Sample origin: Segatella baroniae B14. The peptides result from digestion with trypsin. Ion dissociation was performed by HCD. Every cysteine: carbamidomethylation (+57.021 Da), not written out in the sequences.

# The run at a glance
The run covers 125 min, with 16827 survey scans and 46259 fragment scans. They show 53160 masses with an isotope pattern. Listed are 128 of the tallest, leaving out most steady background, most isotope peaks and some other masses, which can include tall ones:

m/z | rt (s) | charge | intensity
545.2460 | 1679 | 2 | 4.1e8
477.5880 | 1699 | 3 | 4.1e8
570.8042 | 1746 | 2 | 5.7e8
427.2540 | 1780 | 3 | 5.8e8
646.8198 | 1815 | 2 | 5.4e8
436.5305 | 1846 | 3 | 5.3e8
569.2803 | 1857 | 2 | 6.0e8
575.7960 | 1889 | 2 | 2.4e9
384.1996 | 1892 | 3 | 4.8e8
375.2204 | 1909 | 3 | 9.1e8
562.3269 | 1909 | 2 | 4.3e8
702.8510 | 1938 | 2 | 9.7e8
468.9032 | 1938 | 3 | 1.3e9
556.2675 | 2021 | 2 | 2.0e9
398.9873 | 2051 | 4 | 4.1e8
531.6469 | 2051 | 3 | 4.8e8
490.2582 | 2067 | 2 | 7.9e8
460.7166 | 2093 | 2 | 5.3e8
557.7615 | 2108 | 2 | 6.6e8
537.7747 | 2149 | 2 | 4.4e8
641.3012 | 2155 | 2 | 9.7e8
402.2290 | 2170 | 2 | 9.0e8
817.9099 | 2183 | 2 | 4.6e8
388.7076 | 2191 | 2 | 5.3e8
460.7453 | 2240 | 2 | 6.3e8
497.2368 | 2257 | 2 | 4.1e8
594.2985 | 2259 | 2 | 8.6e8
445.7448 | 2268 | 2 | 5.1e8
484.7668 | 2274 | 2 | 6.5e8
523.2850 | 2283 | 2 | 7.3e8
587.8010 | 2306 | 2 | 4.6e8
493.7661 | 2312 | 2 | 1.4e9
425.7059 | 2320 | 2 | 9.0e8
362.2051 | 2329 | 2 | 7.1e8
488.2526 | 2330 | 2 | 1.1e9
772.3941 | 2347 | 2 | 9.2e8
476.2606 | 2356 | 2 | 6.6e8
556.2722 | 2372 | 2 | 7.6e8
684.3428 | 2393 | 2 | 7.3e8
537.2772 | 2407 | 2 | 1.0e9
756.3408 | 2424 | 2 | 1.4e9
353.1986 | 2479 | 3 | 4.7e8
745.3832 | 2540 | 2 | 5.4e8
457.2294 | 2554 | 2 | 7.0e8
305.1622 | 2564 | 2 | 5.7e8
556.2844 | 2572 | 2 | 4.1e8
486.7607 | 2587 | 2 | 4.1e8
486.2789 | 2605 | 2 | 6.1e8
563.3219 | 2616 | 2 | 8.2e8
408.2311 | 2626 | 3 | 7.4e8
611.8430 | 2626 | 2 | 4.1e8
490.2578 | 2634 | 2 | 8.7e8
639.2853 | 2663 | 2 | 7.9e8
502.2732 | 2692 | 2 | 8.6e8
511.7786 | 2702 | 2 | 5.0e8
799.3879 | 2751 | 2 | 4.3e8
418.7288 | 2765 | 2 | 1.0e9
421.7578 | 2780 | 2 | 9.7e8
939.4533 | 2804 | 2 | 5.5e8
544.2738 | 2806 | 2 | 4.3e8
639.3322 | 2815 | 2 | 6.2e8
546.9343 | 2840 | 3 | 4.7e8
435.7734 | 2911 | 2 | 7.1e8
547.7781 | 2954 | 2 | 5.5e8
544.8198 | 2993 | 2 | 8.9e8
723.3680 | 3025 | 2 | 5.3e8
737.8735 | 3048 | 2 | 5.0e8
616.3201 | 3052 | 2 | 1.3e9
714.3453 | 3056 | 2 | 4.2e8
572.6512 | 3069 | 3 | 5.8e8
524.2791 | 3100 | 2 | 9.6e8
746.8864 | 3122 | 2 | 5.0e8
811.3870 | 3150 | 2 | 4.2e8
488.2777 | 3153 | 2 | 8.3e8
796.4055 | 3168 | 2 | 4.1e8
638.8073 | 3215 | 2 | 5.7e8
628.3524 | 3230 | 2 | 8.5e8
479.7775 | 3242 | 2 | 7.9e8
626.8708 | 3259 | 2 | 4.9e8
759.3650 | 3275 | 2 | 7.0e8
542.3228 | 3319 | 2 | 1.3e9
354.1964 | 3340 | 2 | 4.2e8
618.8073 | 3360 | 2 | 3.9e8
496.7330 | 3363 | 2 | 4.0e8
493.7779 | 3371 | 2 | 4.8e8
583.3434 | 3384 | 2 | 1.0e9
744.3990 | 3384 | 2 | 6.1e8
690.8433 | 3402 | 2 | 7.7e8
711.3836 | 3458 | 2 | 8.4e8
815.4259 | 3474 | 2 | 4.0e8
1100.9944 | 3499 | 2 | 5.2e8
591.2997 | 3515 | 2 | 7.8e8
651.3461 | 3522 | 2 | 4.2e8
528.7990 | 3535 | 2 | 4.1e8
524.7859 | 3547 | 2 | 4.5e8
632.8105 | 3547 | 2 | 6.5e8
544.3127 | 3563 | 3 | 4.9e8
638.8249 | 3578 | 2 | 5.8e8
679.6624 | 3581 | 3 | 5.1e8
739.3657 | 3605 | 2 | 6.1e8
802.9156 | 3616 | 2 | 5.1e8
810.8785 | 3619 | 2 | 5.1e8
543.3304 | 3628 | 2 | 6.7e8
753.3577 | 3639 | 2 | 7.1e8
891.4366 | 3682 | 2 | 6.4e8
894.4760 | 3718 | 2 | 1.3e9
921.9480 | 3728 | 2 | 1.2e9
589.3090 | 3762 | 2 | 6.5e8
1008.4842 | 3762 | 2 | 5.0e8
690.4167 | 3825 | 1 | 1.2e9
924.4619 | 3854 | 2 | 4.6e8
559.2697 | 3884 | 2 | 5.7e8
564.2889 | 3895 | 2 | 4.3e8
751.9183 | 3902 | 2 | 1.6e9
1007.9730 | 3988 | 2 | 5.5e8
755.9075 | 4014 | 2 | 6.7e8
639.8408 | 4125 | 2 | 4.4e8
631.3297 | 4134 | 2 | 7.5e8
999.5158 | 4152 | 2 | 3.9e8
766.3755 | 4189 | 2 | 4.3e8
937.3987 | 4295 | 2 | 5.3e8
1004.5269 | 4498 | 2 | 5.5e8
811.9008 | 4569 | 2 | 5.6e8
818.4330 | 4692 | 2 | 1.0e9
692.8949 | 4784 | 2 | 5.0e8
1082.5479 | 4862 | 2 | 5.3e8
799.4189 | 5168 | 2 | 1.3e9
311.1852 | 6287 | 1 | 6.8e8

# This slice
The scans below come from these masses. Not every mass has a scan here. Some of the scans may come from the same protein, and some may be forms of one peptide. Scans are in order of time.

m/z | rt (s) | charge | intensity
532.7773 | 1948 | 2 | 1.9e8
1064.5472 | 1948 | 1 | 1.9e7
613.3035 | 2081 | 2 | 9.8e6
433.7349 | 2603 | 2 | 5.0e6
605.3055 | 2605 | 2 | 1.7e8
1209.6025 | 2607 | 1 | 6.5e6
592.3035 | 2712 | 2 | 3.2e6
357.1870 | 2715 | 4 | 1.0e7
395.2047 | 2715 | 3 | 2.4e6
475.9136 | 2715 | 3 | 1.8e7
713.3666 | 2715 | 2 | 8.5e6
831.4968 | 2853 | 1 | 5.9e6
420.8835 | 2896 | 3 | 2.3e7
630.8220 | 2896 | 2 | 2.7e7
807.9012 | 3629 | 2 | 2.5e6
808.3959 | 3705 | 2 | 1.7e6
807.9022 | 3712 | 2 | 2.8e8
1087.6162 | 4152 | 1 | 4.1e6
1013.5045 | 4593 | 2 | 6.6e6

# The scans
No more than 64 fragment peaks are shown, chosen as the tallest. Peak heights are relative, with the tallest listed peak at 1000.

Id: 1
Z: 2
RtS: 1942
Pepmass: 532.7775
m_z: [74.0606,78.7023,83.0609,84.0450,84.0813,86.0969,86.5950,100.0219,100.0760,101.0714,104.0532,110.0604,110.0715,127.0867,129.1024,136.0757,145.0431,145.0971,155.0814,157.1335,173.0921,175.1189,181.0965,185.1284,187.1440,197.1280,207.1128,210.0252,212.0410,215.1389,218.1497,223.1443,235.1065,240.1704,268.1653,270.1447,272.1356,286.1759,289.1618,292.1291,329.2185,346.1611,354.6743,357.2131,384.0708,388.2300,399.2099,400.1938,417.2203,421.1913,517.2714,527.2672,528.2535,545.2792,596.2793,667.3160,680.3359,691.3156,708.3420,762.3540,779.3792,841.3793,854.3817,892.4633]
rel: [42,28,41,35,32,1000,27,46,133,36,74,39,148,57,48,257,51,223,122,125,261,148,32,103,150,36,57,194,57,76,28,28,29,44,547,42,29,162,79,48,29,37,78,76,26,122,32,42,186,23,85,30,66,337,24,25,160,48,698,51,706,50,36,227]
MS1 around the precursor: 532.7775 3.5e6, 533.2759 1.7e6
Hits:
#1 ATLAYQQNR - 99%
From: TonB-dependent receptor (PBR_1563, D8DTX7, Segatella baroniae)
Peak annotations:
immonium T	74.06
immonium Q-17	84.05
immonium L/I	86.10
immonium Q	101.07
immonium Y	136.08
a2	145.10
b2-18	155.08
internal LA-28	157.13
b2	173.09
y1	175.12
internal LA	185.13
internal TL-28	187.14
internal TL-18	197.13
internal AY-28	207.11
internal TL	215.14
internal AY	235.11
b3-18	268.17
y2-17	272.14
b3	286.18
y2	289.16
internal YQ	292.13
a4	329.22
y5-17^2	346.16
y5^2	354.67
b4	357.21
y3-18	399.21
y3-17	400.19
y3	417.22
y4-18	527.27
y4-17	528.25
y4	545.28
y5-17	691.32
y5	708.34
y6-17	762.35
y6	779.38
y7	892.46

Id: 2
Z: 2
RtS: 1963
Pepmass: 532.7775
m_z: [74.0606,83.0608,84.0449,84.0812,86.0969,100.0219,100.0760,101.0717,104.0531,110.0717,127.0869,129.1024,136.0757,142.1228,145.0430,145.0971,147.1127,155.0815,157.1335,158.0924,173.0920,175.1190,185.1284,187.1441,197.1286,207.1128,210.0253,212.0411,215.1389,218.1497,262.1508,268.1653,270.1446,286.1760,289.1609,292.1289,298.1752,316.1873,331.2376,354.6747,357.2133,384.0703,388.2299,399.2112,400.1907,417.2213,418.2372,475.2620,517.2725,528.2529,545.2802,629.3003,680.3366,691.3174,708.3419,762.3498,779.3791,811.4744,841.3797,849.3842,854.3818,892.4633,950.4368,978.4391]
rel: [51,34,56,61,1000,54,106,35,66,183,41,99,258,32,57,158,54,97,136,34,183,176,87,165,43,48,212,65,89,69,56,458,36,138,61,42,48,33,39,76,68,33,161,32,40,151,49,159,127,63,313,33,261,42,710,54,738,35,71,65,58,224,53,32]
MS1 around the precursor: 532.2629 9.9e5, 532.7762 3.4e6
The same precursor as scan 1 and at about the same time. Recurring here: that scan's y1, y2, y3, y4, y5, y5^2, y6 and y7.
Hits:
#1 ATLAYQQNR - 99%
From: TonB-dependent receptor (PBR_1563, D8DTX7, Segatella baroniae)
Peak annotations:
immonium T	74.06
immonium Q-17	84.04
immonium L/I	86.10
immonium Q	101.07
immonium Y	136.08
a2	145.10
b2-18	155.08
internal LA-28	157.13
y1-17	158.09
b2	173.09
y1	175.12
internal LA	185.13
internal TL-28	187.14
internal TL-18	197.13
internal TL	215.14
b3-18	268.17
b3	286.18
y2	289.16
internal YQ	292.13
y5^2	354.67
b4	357.21
y3-17	400.19
y3	417.22
y4-17	528.25
y4	545.28
y5-17	691.32
y5	708.34
y6-17	762.35
y6	779.38
y7	892.46
Looks chimeric with: LYHSSNMSVEHPDTEHSR (4+, m/z 532.24): y2 262.15, y3 399.21, y5 629.30, y7 841.38, y8 978.44

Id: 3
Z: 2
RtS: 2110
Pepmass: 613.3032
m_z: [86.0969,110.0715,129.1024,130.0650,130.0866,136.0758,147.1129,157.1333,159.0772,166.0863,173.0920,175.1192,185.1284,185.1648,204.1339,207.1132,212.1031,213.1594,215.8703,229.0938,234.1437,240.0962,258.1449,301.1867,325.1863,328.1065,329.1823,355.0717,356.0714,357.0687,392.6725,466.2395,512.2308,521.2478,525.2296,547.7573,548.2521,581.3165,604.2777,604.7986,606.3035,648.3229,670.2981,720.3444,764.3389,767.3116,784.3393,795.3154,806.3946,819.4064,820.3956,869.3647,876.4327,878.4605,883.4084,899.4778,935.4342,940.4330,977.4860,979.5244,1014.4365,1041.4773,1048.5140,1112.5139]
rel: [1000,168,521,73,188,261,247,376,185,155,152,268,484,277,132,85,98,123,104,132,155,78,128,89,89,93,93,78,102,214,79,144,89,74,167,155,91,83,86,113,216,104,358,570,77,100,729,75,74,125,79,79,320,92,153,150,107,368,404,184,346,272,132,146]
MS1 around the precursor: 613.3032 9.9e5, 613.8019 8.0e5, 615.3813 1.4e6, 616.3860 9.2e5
Hits:
#1 IATGVNGM[+15.9949]YQR - 99%
From: TonB-dependent receptor (PBR_1563, D8DTX7, Segatella baroniae)
Peak annotations:
immonium L/I	86.10
immonium Y	136.08
a2	157.13
internal TG	159.08
internal AT	173.09
y1	175.12
b2	185.13
internal TGV	258.14
b4-18	325.19
internal ATGV	329.18
y6^2	392.67
y3	466.24
y9^2	521.25
y10-18^2	547.76
y10-17^2	548.25
y5-64	606.30
y5	670.30
y6-64	720.34
y6-17	767.31
y6	784.34
y7-64	819.41
y8-64	876.43
y7	883.41
y8	940.43
y9-64	977.49
y9	1041.48
y10-64	1048.51
y10	1112.51

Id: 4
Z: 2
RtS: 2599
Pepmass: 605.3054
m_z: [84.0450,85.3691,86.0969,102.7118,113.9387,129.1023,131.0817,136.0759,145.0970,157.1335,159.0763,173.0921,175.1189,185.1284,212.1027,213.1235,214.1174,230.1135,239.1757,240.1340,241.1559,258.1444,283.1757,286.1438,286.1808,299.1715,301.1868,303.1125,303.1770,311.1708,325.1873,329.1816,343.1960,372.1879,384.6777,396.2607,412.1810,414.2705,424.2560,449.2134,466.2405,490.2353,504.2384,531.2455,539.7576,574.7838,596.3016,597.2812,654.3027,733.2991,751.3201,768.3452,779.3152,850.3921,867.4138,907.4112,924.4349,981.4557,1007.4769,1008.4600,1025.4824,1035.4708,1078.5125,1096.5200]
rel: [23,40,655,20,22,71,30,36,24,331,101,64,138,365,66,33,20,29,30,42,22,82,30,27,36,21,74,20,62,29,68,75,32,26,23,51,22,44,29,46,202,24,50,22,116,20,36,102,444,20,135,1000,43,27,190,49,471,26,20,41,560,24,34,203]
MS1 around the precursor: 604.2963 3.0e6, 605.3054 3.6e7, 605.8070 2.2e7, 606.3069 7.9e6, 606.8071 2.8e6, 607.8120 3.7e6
Against scan 3, the neutral mass is about 16.00 Da lighter. The peaks in common include that scan's b2, y1 and y3. Shifted by that mass, divided by the ion's charge: that scan's y5 to 654.30, y6 to 768.35, y6^2 to 384.68, y7 to 867.41, y8 to 924.43.
Hits:
#1 IATGVNGMYQR - 99%
From: TonB-dependent receptor (PBR_1563, D8DTX7, Segatella baroniae)
Peak annotations:
immonium Q-17	84.05
immonium L/I	86.10
internal TG-28	131.08
immonium Y	136.08
internal AT-28	145.10
a2	157.13
internal TG	159.08
internal AT	173.09
y1	175.12
b2	185.13
internal ATG-18	212.10
internal VN	214.12
internal ATG	230.11
internal TGV-18	240.13
internal TGV	258.14
internal NGM	303.11
y2	303.18
b4-18	325.19
internal ATGV	329.18
b4	343.20
internal TGVN	372.19
y6^2	384.68
b5-18	424.26
y3-17	449.21
y3	466.24
y9-18^2	504.24
y10-18^2	539.76
parent-18^2	596.30
y4	597.28
y5	654.30
y6-17	751.32
y6	768.35
y7-17	850.39
y7	867.41
y8-17	907.41
y8	924.43
y9-18	1007.48
y9-17	1008.46
y9	1025.48
y10-18	1078.51
y10	1096.52

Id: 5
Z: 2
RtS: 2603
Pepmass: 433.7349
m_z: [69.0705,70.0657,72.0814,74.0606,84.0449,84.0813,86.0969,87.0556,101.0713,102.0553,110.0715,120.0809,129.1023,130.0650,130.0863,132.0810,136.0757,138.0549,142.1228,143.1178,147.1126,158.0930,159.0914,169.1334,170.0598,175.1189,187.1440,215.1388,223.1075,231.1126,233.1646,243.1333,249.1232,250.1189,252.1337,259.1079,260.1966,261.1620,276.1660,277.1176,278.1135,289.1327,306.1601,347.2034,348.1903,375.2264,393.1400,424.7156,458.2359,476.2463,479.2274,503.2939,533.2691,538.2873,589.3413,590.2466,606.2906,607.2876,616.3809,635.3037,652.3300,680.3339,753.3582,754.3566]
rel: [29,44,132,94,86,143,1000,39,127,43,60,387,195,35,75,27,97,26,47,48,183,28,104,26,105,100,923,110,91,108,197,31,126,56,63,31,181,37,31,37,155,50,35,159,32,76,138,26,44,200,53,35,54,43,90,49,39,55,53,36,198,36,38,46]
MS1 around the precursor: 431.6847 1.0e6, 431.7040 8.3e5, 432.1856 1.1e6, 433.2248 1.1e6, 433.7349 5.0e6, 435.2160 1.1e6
Hits:
#1 TINYDLK - 99%
From: TonB-dependent receptor (PBR_1563, D8DTX7, Segatella baroniae)
Peak annotations:
a1	74.06
immonium K-17	84.08
immonium L/I	86.10
immonium N	87.06
y1-18	129.10
y1-17	130.09
immonium Y	136.08
y1	147.11
a2	187.14
b2	215.14
internal NY-28	250.12
y2	260.20
internal NY	278.11
y3	375.23
internal NYD	393.14
y4	538.29
b5-17	590.25
y5-17	635.30
y5	652.33

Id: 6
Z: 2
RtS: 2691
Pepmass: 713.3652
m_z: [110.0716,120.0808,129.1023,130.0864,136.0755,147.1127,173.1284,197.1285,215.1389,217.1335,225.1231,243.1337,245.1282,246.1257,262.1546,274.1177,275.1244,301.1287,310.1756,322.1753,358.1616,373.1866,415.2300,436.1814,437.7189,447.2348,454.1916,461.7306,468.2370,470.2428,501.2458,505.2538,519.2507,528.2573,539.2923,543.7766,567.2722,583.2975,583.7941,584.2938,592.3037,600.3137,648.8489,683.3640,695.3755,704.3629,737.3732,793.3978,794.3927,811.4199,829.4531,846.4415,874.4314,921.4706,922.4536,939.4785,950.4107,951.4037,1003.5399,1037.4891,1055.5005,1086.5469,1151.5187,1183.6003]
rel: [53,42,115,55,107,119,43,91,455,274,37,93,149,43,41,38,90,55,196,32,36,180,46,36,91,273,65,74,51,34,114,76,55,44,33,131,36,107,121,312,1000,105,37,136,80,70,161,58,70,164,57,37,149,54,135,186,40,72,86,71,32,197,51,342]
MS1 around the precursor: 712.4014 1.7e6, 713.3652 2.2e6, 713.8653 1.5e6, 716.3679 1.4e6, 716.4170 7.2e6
Hits:
#1 ELPFQQVHHYK - 99%
From: TonB-dependent receptor (PBR_1563, D8DTX7, Segatella baroniae)
Peak annotations:
immonium H	110.07
immonium F	120.08
y1-18	129.10
y1-17	130.09
immonium Y	136.08
y1	147.11
a2	215.14
internal PF-28	217.13
b2-18	225.12
b2	243.13
internal PF	245.13
internal HH	275.12
internal HY	301.13
y2	310.18
b3-18	322.18
internal PFQ	373.19
y3	447.23
y7-17^2	461.73
y7^2	470.24
internal PFQQ	501.25
y8^2	543.78
y4-17	567.27
y9-17^2	583.79
y4	584.29
y9^2	592.30
internal PFQQV	600.31
y10^2	648.85
y5	683.36
parent-18^2	704.36
internal PFQQVH	737.37
y6-17	794.39
y6	811.42
y7-17	922.45
y7	939.48
y8	1086.55
y9	1183.60

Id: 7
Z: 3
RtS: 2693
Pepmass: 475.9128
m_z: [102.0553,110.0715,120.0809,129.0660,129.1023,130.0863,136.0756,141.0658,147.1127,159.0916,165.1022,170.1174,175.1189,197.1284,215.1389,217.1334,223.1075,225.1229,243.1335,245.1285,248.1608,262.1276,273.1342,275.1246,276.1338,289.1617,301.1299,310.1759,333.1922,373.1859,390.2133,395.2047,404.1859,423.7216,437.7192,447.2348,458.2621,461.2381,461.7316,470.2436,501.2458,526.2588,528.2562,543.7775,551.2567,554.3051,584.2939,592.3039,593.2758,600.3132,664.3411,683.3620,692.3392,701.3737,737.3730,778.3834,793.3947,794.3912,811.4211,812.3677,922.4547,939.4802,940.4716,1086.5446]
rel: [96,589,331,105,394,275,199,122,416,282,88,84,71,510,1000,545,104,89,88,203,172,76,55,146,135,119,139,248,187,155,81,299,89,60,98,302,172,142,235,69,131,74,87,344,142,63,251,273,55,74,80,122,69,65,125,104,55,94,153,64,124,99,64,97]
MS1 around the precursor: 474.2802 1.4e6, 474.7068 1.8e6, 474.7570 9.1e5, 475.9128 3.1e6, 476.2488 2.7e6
The same neutral mass as scan 6, at another charge and at about the same time. Shared peaks include scan 6's y4, y5, y6, y7, y7^2, y8, y8^2 and y9^2.
Hits:
#1 ELPFQQVHHYK - 99%
From: TonB-dependent receptor (PBR_1563, D8DTX7, Segatella baroniae)
Peak annotations:
a1	102.06
immonium H	110.07
immonium F	120.08
y1-18	129.10
y1-17	130.09
immonium Y	136.08
y1	147.11
a2	215.14
internal PF-28	217.13
b2-18	225.12
b2	243.13
internal PF	245.13
internal HY-28	273.13
internal HH	275.12
internal FQ	276.13
internal HY	301.13
y2	310.18
internal PFQ	373.19
y9^3	395.20
y3	447.23
y7-17^2	461.73
y7^2	470.24
internal PFQQ	501.25
y8^2	543.78
y4	584.29
y9^2	592.30
internal PFQQV	600.31
y5	683.36
internal PFQQVH	737.37
y6-17	794.39
y6	811.42
y7-17	922.45
y7	939.48
y8	1086.54
Looks chimeric with: ATNLFDNR (2+, m/z 475.74): y1 175.12, y2 289.16, y3 404.19, y4 551.26, y5 664.34, y6 778.38

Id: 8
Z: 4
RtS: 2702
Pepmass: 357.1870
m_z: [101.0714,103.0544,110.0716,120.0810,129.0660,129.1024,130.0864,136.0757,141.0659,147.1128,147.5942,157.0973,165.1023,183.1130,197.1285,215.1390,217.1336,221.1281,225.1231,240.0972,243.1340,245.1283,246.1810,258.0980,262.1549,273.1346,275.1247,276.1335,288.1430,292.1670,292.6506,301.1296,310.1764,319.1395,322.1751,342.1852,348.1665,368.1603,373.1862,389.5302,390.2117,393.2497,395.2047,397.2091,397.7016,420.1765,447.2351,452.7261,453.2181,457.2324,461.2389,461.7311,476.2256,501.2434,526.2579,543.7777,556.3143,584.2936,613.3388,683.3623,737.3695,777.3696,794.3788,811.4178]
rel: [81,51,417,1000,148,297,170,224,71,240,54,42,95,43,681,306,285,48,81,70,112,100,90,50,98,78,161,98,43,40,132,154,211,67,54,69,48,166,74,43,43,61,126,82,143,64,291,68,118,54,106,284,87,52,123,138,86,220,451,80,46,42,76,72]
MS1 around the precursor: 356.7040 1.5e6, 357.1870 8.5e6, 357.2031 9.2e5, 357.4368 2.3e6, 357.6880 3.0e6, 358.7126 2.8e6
Same neutral mass as scan 7, in a different charge state and at about the same time. Recurring here: that scan's y1, y2, y3, y4, y5, y6, y8^2 and y9^3.
Hits:
#1 ELPFQQVHHYK - 99%
From: TonB-dependent receptor (PBR_1563, D8DTX7, Segatella baroniae)
Peak annotations:
immonium Q	101.07
immonium H	110.07
immonium F	120.08
y1-18	129.10
y1-17	130.09
immonium Y	136.08
y1	147.11
a2	215.14
internal PF-28	217.13
b2-18	225.12
b2	243.13
internal PF	245.13
internal HY-28	273.13
internal HH	275.12
internal FQ	276.13
y2-18	292.17
y4^2	292.65
internal HY	301.13
y2	310.18
b3-18	322.18
y5^2	342.19
internal PFQ	373.19
y9^3	395.20
y6-17^2	397.70
y3	447.24
y7-17^2	461.73
internal PFQQ	501.24
y8^2	543.78
y4	584.29
y5	683.36
internal PFQQVH	737.37
y6	811.42

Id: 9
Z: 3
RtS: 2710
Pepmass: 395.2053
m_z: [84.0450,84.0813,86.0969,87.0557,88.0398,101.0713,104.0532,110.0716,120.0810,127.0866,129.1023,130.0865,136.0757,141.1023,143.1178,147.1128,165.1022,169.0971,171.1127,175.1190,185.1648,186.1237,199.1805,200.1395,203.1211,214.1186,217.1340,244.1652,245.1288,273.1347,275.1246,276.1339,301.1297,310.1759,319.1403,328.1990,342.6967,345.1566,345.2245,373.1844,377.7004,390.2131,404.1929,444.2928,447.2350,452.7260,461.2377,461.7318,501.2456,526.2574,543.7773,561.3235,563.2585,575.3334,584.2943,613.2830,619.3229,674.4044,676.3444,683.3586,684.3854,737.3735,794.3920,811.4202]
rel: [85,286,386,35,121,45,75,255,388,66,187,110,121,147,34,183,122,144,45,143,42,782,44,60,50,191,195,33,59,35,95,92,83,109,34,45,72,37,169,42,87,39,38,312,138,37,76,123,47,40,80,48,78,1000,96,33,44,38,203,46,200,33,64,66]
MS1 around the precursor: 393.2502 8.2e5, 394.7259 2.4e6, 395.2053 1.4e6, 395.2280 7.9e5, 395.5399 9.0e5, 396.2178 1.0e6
Relative to scan 6, the neutral mass is about 242.12 Da lighter. The two peak together, so the shorter may have broken off the longer in the ion source. The peaks in common include that scan's y1, y2, y3, y4, y5, y6 and y8^2.
Hits:
#1 PFQQVHHYK - 99%
From: TonB-dependent receptor (PBR_1563, D8DTX7, Segatella baroniae)
Peak annotations:
immonium Q-17	84.05
immonium K-17	84.08
immonium Q	101.07
immonium H	110.07
immonium F	120.08
y1-18	129.10
y1-17	130.09
immonium Y	136.08
y1	147.11
a2	217.13
b2	245.13
y2	310.18
b3	373.18
internal FQQ	404.19
y3	447.24
y7-17^2	461.73
b4	501.25
y8^2	543.78
y4	584.29
y5	683.36
b6	737.37
y6-17	794.39
y6	811.42

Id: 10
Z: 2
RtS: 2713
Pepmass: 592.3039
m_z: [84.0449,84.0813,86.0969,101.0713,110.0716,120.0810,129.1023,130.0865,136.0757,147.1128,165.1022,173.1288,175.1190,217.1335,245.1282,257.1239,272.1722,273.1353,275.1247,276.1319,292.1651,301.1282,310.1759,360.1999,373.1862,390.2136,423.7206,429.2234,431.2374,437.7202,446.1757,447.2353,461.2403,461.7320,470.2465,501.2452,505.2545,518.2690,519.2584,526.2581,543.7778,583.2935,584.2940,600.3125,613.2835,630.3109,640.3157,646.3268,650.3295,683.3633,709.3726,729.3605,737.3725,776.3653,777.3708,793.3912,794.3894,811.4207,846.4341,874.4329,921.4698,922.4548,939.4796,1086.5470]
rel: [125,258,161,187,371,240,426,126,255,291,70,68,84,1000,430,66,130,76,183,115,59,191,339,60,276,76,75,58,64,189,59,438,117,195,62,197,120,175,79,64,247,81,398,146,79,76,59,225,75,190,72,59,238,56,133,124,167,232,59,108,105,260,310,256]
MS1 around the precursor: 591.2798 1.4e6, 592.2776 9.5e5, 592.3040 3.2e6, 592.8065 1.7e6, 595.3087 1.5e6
The same neutral mass as scan 9, at another charge and at about the same time. The peaks in common include scan 9's b6, y1, y2, y3, y4, y5, y6 and y8^2.
Hits:
#1 PFQQVHHYK - 99%
From: TonB-dependent receptor (PBR_1563, D8DTX7, Segatella baroniae)
Peak annotations:
immonium Q-17	84.04
immonium K-17	84.08
immonium Q	101.07
immonium H	110.07
immonium F	120.08
y1-18	129.10
y1-17	130.09
immonium Y	136.08
y1	147.11
a2	217.13
b2	245.13
internal QQ	257.12
internal HY-28	273.14
internal HH	275.12
internal FQ	276.13
y2-18	292.17
internal HY	301.13
y2	310.18
b3	373.19
y3-18	429.22
b7^2	437.72
y3	447.24
y7-17^2	461.73
y7^2	470.25
b4	501.25
y8^2	543.78
parent-18^2	583.29
y4	584.29
b5	600.31
y5	683.36
b6	737.37
y6-17	794.39
y6	811.42
a7	846.43
b7	874.43
y7-17	922.45
y7	939.48
y8	1086.55

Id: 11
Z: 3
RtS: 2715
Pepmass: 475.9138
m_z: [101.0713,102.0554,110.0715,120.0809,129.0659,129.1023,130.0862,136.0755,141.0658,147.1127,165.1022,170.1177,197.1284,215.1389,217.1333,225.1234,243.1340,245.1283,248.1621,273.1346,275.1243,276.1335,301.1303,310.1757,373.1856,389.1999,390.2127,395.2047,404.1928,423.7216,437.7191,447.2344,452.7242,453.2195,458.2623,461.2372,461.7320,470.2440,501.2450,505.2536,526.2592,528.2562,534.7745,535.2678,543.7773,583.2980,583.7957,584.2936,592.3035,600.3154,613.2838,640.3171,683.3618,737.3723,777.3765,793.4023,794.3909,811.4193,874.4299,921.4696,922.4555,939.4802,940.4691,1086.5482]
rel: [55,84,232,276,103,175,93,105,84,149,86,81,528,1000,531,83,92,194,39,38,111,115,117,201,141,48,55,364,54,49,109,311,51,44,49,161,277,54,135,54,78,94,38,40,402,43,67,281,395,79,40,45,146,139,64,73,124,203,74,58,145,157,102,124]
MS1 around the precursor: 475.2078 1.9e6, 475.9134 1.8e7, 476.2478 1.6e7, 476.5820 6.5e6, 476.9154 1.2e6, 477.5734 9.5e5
The same neutral mass as scan 8, at another charge and at about the same time. Recurring here: that scan's y1, y2, y3, y4, y5, y6, y8^2 and y9^3.
Hits:
#1 ELPFQQVHHYK - 99%
From: TonB-dependent receptor (PBR_1563, D8DTX7, Segatella baroniae)
Peak annotations:
immonium Q	101.07
a1	102.06
immonium H	110.07
immonium F	120.08
y1-18	129.10
y1-17	130.09
immonium Y	136.08
y1	147.11
a2	215.14
internal PF-28	217.13
b2-18	225.12
b2	243.13
internal PF	245.13
internal HY-28	273.13
internal HH	275.12
internal FQ	276.13
internal HY	301.13
y2	310.18
internal PFQ	373.19
y9^3	395.20
internal FQQ	404.19
y3	447.23
y7-17^2	461.73
y7^2	470.24
internal PFQQ	501.25
y8-17^2	535.27
y8^2	543.78
y9-17^2	583.80
y4	584.29
y9^2	592.30
internal PFQQV	600.32
b10^2	640.32
y5	683.36
internal PFQQVH	737.37
y6-17	794.39
y6	811.42
y7-17	922.46
y7	939.48
y8	1086.55

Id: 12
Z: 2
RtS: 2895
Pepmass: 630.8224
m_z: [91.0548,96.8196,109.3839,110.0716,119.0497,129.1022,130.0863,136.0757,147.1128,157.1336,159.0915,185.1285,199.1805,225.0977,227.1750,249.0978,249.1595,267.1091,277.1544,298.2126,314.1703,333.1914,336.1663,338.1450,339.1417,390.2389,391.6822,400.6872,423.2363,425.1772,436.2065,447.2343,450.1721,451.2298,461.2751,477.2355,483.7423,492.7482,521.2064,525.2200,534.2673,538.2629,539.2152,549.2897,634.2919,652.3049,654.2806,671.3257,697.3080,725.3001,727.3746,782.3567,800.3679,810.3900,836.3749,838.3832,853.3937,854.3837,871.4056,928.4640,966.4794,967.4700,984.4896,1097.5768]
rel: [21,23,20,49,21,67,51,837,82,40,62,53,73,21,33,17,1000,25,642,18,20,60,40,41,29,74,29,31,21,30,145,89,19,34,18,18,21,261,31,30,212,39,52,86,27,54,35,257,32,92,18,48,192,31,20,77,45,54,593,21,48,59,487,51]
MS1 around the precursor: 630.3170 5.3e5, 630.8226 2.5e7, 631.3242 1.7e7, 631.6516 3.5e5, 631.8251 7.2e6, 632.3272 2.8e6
Hits:
#1 YLIAEHSNWK - 99%
From: TonB-dependent receptor (PBR_1563, D8DTX7, Segatella baroniae)
Peak annotations:
immonium H	110.07
y1-18	129.10
y1-17	130.09
immonium Y	136.08
y1	147.11
internal IA-28	157.13
immonium W	159.09
internal IA	185.13
internal LI-28	199.18
internal HS	225.10
internal LI	227.18
internal EH-18	249.10
a2	249.16
internal EH	267.11
b2	277.15
internal LIA	298.21
internal IAE	314.17
y2	333.19
y5^2	336.17
internal AEH	338.15
internal HSN	339.14
b3	390.24
y6-18^2	391.68
y6^2	400.69
internal AEHS	425.18
y7^2	436.21
y3	447.23
internal IAEH	451.23
b4	461.28
y8-18^2	483.74
y8^2	492.75
internal HSNW	525.22
y4	534.27
y9^2	549.29
y5	671.33
b6	727.37
y6-18	782.36
y6	800.37
y7-18	853.39
y7-17	854.38
y7	871.41
y8-18	966.48
y8-17	967.47
y8	984.49
y9	1097.58

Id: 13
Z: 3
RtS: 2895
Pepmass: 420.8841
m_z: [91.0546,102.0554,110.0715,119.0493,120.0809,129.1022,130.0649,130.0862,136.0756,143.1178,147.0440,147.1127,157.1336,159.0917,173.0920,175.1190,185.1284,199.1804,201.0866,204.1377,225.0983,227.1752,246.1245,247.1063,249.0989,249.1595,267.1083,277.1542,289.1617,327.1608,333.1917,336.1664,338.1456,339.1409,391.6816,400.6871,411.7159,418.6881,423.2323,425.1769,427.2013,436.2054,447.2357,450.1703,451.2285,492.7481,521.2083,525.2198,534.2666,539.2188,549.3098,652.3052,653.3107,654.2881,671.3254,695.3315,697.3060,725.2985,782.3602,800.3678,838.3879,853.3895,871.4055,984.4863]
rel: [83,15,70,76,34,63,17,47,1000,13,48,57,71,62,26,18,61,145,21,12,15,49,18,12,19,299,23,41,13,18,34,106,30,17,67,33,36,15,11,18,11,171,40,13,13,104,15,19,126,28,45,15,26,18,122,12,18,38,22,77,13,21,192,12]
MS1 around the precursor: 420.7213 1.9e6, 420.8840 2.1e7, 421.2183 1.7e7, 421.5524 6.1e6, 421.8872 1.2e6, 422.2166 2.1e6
Same neutral mass as scan 12, at another charge and at about the same time. Recurring here: that scan's y5, y5^2, y6, y6^2, y7, y7^2, y8 and y8^2.
Hits:
#1 YLIAEHSNWK - 99%
From: TonB-dependent receptor (PBR_1563, D8DTX7, Segatella baroniae)
Peak annotations:
immonium E	102.06
immonium H	110.07
y1-18	129.10
y1-17	130.09
immonium Y	136.08
y1	147.11
internal IA-28	157.13
immonium W	159.09
internal AE-28	173.09
internal IA	185.13
internal LI-28	199.18
internal AE	201.09
internal HS	225.10
internal LI	227.18
internal EH-18	249.10
a2	249.16
internal EH	267.11
b2	277.15
y5-18^2	327.16
y2	333.19
y5^2	336.17
internal AEH	338.15
internal HSN	339.14
y6-18^2	391.68
y6^2	400.69
internal AEHS	425.18
y7-18^2	427.20
y7^2	436.21
y3	447.24
internal IAEH	451.23
y8^2	492.75
internal HSNW	525.22
y4	534.27
y5-18	653.31
y5	671.33
y6-18	782.36
y6	800.37
y7-18	853.39
y7	871.41
y8	984.49

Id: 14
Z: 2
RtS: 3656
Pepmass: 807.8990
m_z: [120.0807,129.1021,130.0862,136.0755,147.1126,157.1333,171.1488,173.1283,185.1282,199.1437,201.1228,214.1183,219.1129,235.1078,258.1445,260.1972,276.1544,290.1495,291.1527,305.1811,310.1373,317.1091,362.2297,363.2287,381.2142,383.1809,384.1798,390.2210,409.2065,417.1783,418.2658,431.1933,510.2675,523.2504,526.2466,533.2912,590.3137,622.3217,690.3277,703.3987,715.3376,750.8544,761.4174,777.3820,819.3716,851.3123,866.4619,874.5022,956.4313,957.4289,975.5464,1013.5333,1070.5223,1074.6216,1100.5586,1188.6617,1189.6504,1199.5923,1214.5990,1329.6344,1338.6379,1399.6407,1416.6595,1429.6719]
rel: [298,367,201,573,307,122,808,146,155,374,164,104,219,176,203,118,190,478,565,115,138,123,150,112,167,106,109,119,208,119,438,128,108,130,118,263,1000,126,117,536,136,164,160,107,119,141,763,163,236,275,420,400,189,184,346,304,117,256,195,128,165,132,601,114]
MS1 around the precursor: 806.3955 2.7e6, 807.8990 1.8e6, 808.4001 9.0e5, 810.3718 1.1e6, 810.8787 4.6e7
Hits:
#1 VVSDNSFYIGDGTLK - 90%
From: TonB-dependent receptor (PBR_1563, D8DTX7, Segatella baroniae)
Peak annotations:
immonium F	120.08
y1-18	129.10
y1-17	130.09
immonium Y	136.08
y1	147.11
a2	171.15
b2	199.14
internal SF	235.11
y2	260.20
internal SDN	317.11
y4	418.27
y5	533.29
y6	590.31
y7	703.40
y8	866.46
y9	1013.53
y10	1100.56
y11	1214.60
y12	1329.63
y13-17	1399.64
y13	1416.66

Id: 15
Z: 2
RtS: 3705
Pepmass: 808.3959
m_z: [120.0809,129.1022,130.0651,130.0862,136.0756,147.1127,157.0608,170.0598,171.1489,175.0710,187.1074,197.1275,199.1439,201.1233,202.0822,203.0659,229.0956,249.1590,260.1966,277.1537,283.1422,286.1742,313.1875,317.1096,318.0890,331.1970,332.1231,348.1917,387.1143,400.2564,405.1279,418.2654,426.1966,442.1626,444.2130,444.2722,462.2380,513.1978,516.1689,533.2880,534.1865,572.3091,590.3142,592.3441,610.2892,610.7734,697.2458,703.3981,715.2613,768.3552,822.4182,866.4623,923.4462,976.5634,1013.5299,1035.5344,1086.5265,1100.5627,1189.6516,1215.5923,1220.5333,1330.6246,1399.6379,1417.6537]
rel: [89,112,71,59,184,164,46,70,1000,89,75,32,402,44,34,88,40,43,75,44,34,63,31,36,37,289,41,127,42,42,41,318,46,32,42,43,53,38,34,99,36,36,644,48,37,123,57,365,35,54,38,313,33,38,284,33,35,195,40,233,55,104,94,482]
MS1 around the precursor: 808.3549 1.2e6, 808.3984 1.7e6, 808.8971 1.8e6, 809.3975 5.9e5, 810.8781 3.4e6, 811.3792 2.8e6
Against scan 14, this peptide measures about 0.99 Da heavier. Recurring here: scan 14's y2, y4, y5, y6, y7, y8, y9 and y10. Moved by the same mass: scan 14's y11 to 1215.59, y12 to 1330.62, y13 to 1417.65.
Hits:
#1 VVSDN[+0.9840]SFYIGDGTLK - 99%
From: TonB-dependent receptor (PBR_1563, D8DTX7, Segatella baroniae)
Peak annotations:
immonium F	120.08
y1-18	129.10
y1-17	130.09
immonium Y	136.08
y1	147.11
a2	171.15
internal SD-28	175.07
internal VS	187.11
b2	199.14
internal SD	203.07
internal YI-28	249.16
y2	260.20
internal YI	277.15
b3	286.17
y4-18	400.26
internal SDN[+0.9840]S	405.13
y4	418.27
internal N[+0.9840]SFY	513.20
y5	533.29
y6-18	572.31
y6	590.31
y7	703.40
y8	866.46
y9	1013.53
y10	1100.56
y11	1215.59
y12	1330.62
y13-18	1399.64
y13	1417.65

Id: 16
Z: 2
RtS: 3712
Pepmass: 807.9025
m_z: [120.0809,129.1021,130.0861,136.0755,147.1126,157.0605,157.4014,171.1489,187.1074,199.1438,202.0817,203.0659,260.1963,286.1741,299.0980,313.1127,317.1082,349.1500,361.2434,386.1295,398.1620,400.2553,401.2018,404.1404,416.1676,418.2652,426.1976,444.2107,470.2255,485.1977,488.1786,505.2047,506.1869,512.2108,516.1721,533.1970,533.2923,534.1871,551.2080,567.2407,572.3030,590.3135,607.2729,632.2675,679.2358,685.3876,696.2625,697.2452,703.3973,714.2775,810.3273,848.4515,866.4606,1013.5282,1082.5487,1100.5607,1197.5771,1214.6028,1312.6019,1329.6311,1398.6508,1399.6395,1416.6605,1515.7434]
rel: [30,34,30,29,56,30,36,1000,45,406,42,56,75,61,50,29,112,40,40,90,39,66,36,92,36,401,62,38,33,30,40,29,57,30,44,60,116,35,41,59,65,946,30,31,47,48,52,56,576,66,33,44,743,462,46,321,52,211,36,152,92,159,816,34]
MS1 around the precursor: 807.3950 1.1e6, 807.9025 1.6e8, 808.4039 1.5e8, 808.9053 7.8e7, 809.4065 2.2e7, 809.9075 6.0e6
Same precursor as scan 14. Shared peaks include scan 14's y6, y7, y8, y9, y10, y11, y12 and y13.
Hits:
#1 VVSDNSFYIGDGTLK - 99%
From: TonB-dependent receptor (PBR_1563, D8DTX7, Segatella baroniae)
Peak annotations:
immonium F	120.08
y1-18	129.10
y1-17	130.09
immonium Y	136.08
y1	147.11
a2	171.15
internal VS	187.11
b2	199.14
internal NS	202.08
internal SD	203.07
y2	260.20
b3	286.17
internal SDN-18	299.10
internal SDN	317.11
internal NSF	349.15
y3	361.24
y4-18	400.26
b4	401.20
internal SDNS	404.14
y4	418.27
internal NSFY	512.21
y5	533.29
y6-18	572.30
y6	590.31
y7-18	685.39
y7	703.40
y8-18	848.45
y8	866.46
y9	1013.53
y10-18	1082.55
y10	1100.56
y11-17	1197.58
y11	1214.60
y12-17	1312.60
y12	1329.63
y13-18	1398.65
y13-17	1399.64
y13	1416.66
y14	1515.74

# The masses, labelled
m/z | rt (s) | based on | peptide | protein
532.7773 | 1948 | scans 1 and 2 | ATLAYQQNR | TonB-dependent receptor (D8DTX7)
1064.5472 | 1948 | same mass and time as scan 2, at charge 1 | ATLAYQQNR | TonB-dependent receptor (D8DTX7)
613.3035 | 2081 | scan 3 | IATGVNGM[+15.9949]YQR | TonB-dependent receptor (D8DTX7)
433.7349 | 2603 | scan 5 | TINYDLK | TonB-dependent receptor (D8DTX7)
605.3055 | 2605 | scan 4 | IATGVNGMYQR | TonB-dependent receptor (D8DTX7)
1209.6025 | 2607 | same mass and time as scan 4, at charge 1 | IATGVNGMYQR | TonB-dependent receptor (D8DTX7)
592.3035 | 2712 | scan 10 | PFQQVHHYK | TonB-dependent receptor (D8DTX7)
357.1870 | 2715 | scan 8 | ELPFQQVHHYK | TonB-dependent receptor (D8DTX7)
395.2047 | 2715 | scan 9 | PFQQVHHYK | TonB-dependent receptor (D8DTX7)
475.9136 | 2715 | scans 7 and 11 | ELPFQQVHHYK | TonB-dependent receptor (D8DTX7)
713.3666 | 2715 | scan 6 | ELPFQQVHHYK | TonB-dependent receptor (D8DTX7)
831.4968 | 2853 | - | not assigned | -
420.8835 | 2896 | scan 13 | YLIAEHSNWK | TonB-dependent receptor (D8DTX7)
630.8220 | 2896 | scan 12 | YLIAEHSNWK | TonB-dependent receptor (D8DTX7)
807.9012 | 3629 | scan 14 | VVSDNSFYIGDGTLK | TonB-dependent receptor (D8DTX7)
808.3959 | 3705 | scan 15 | VVSDN[+0.9840]SFYIGDGTLK | TonB-dependent receptor (D8DTX7)
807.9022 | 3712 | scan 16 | VVSDNSFYIGDGTLK | TonB-dependent receptor (D8DTX7)
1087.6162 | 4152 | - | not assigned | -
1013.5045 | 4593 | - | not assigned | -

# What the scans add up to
- Scans 1, 2, 3, 4, 5, 6, 7, 8, 9, 10, 11, 12, 13, 14, 15 and 16: 7 peptides of TonB-dependent receptor (PBR_1563, D8DTX7, Segatella baroniae). These scans cover residues 340-374 and 393-420 of its 756 residues.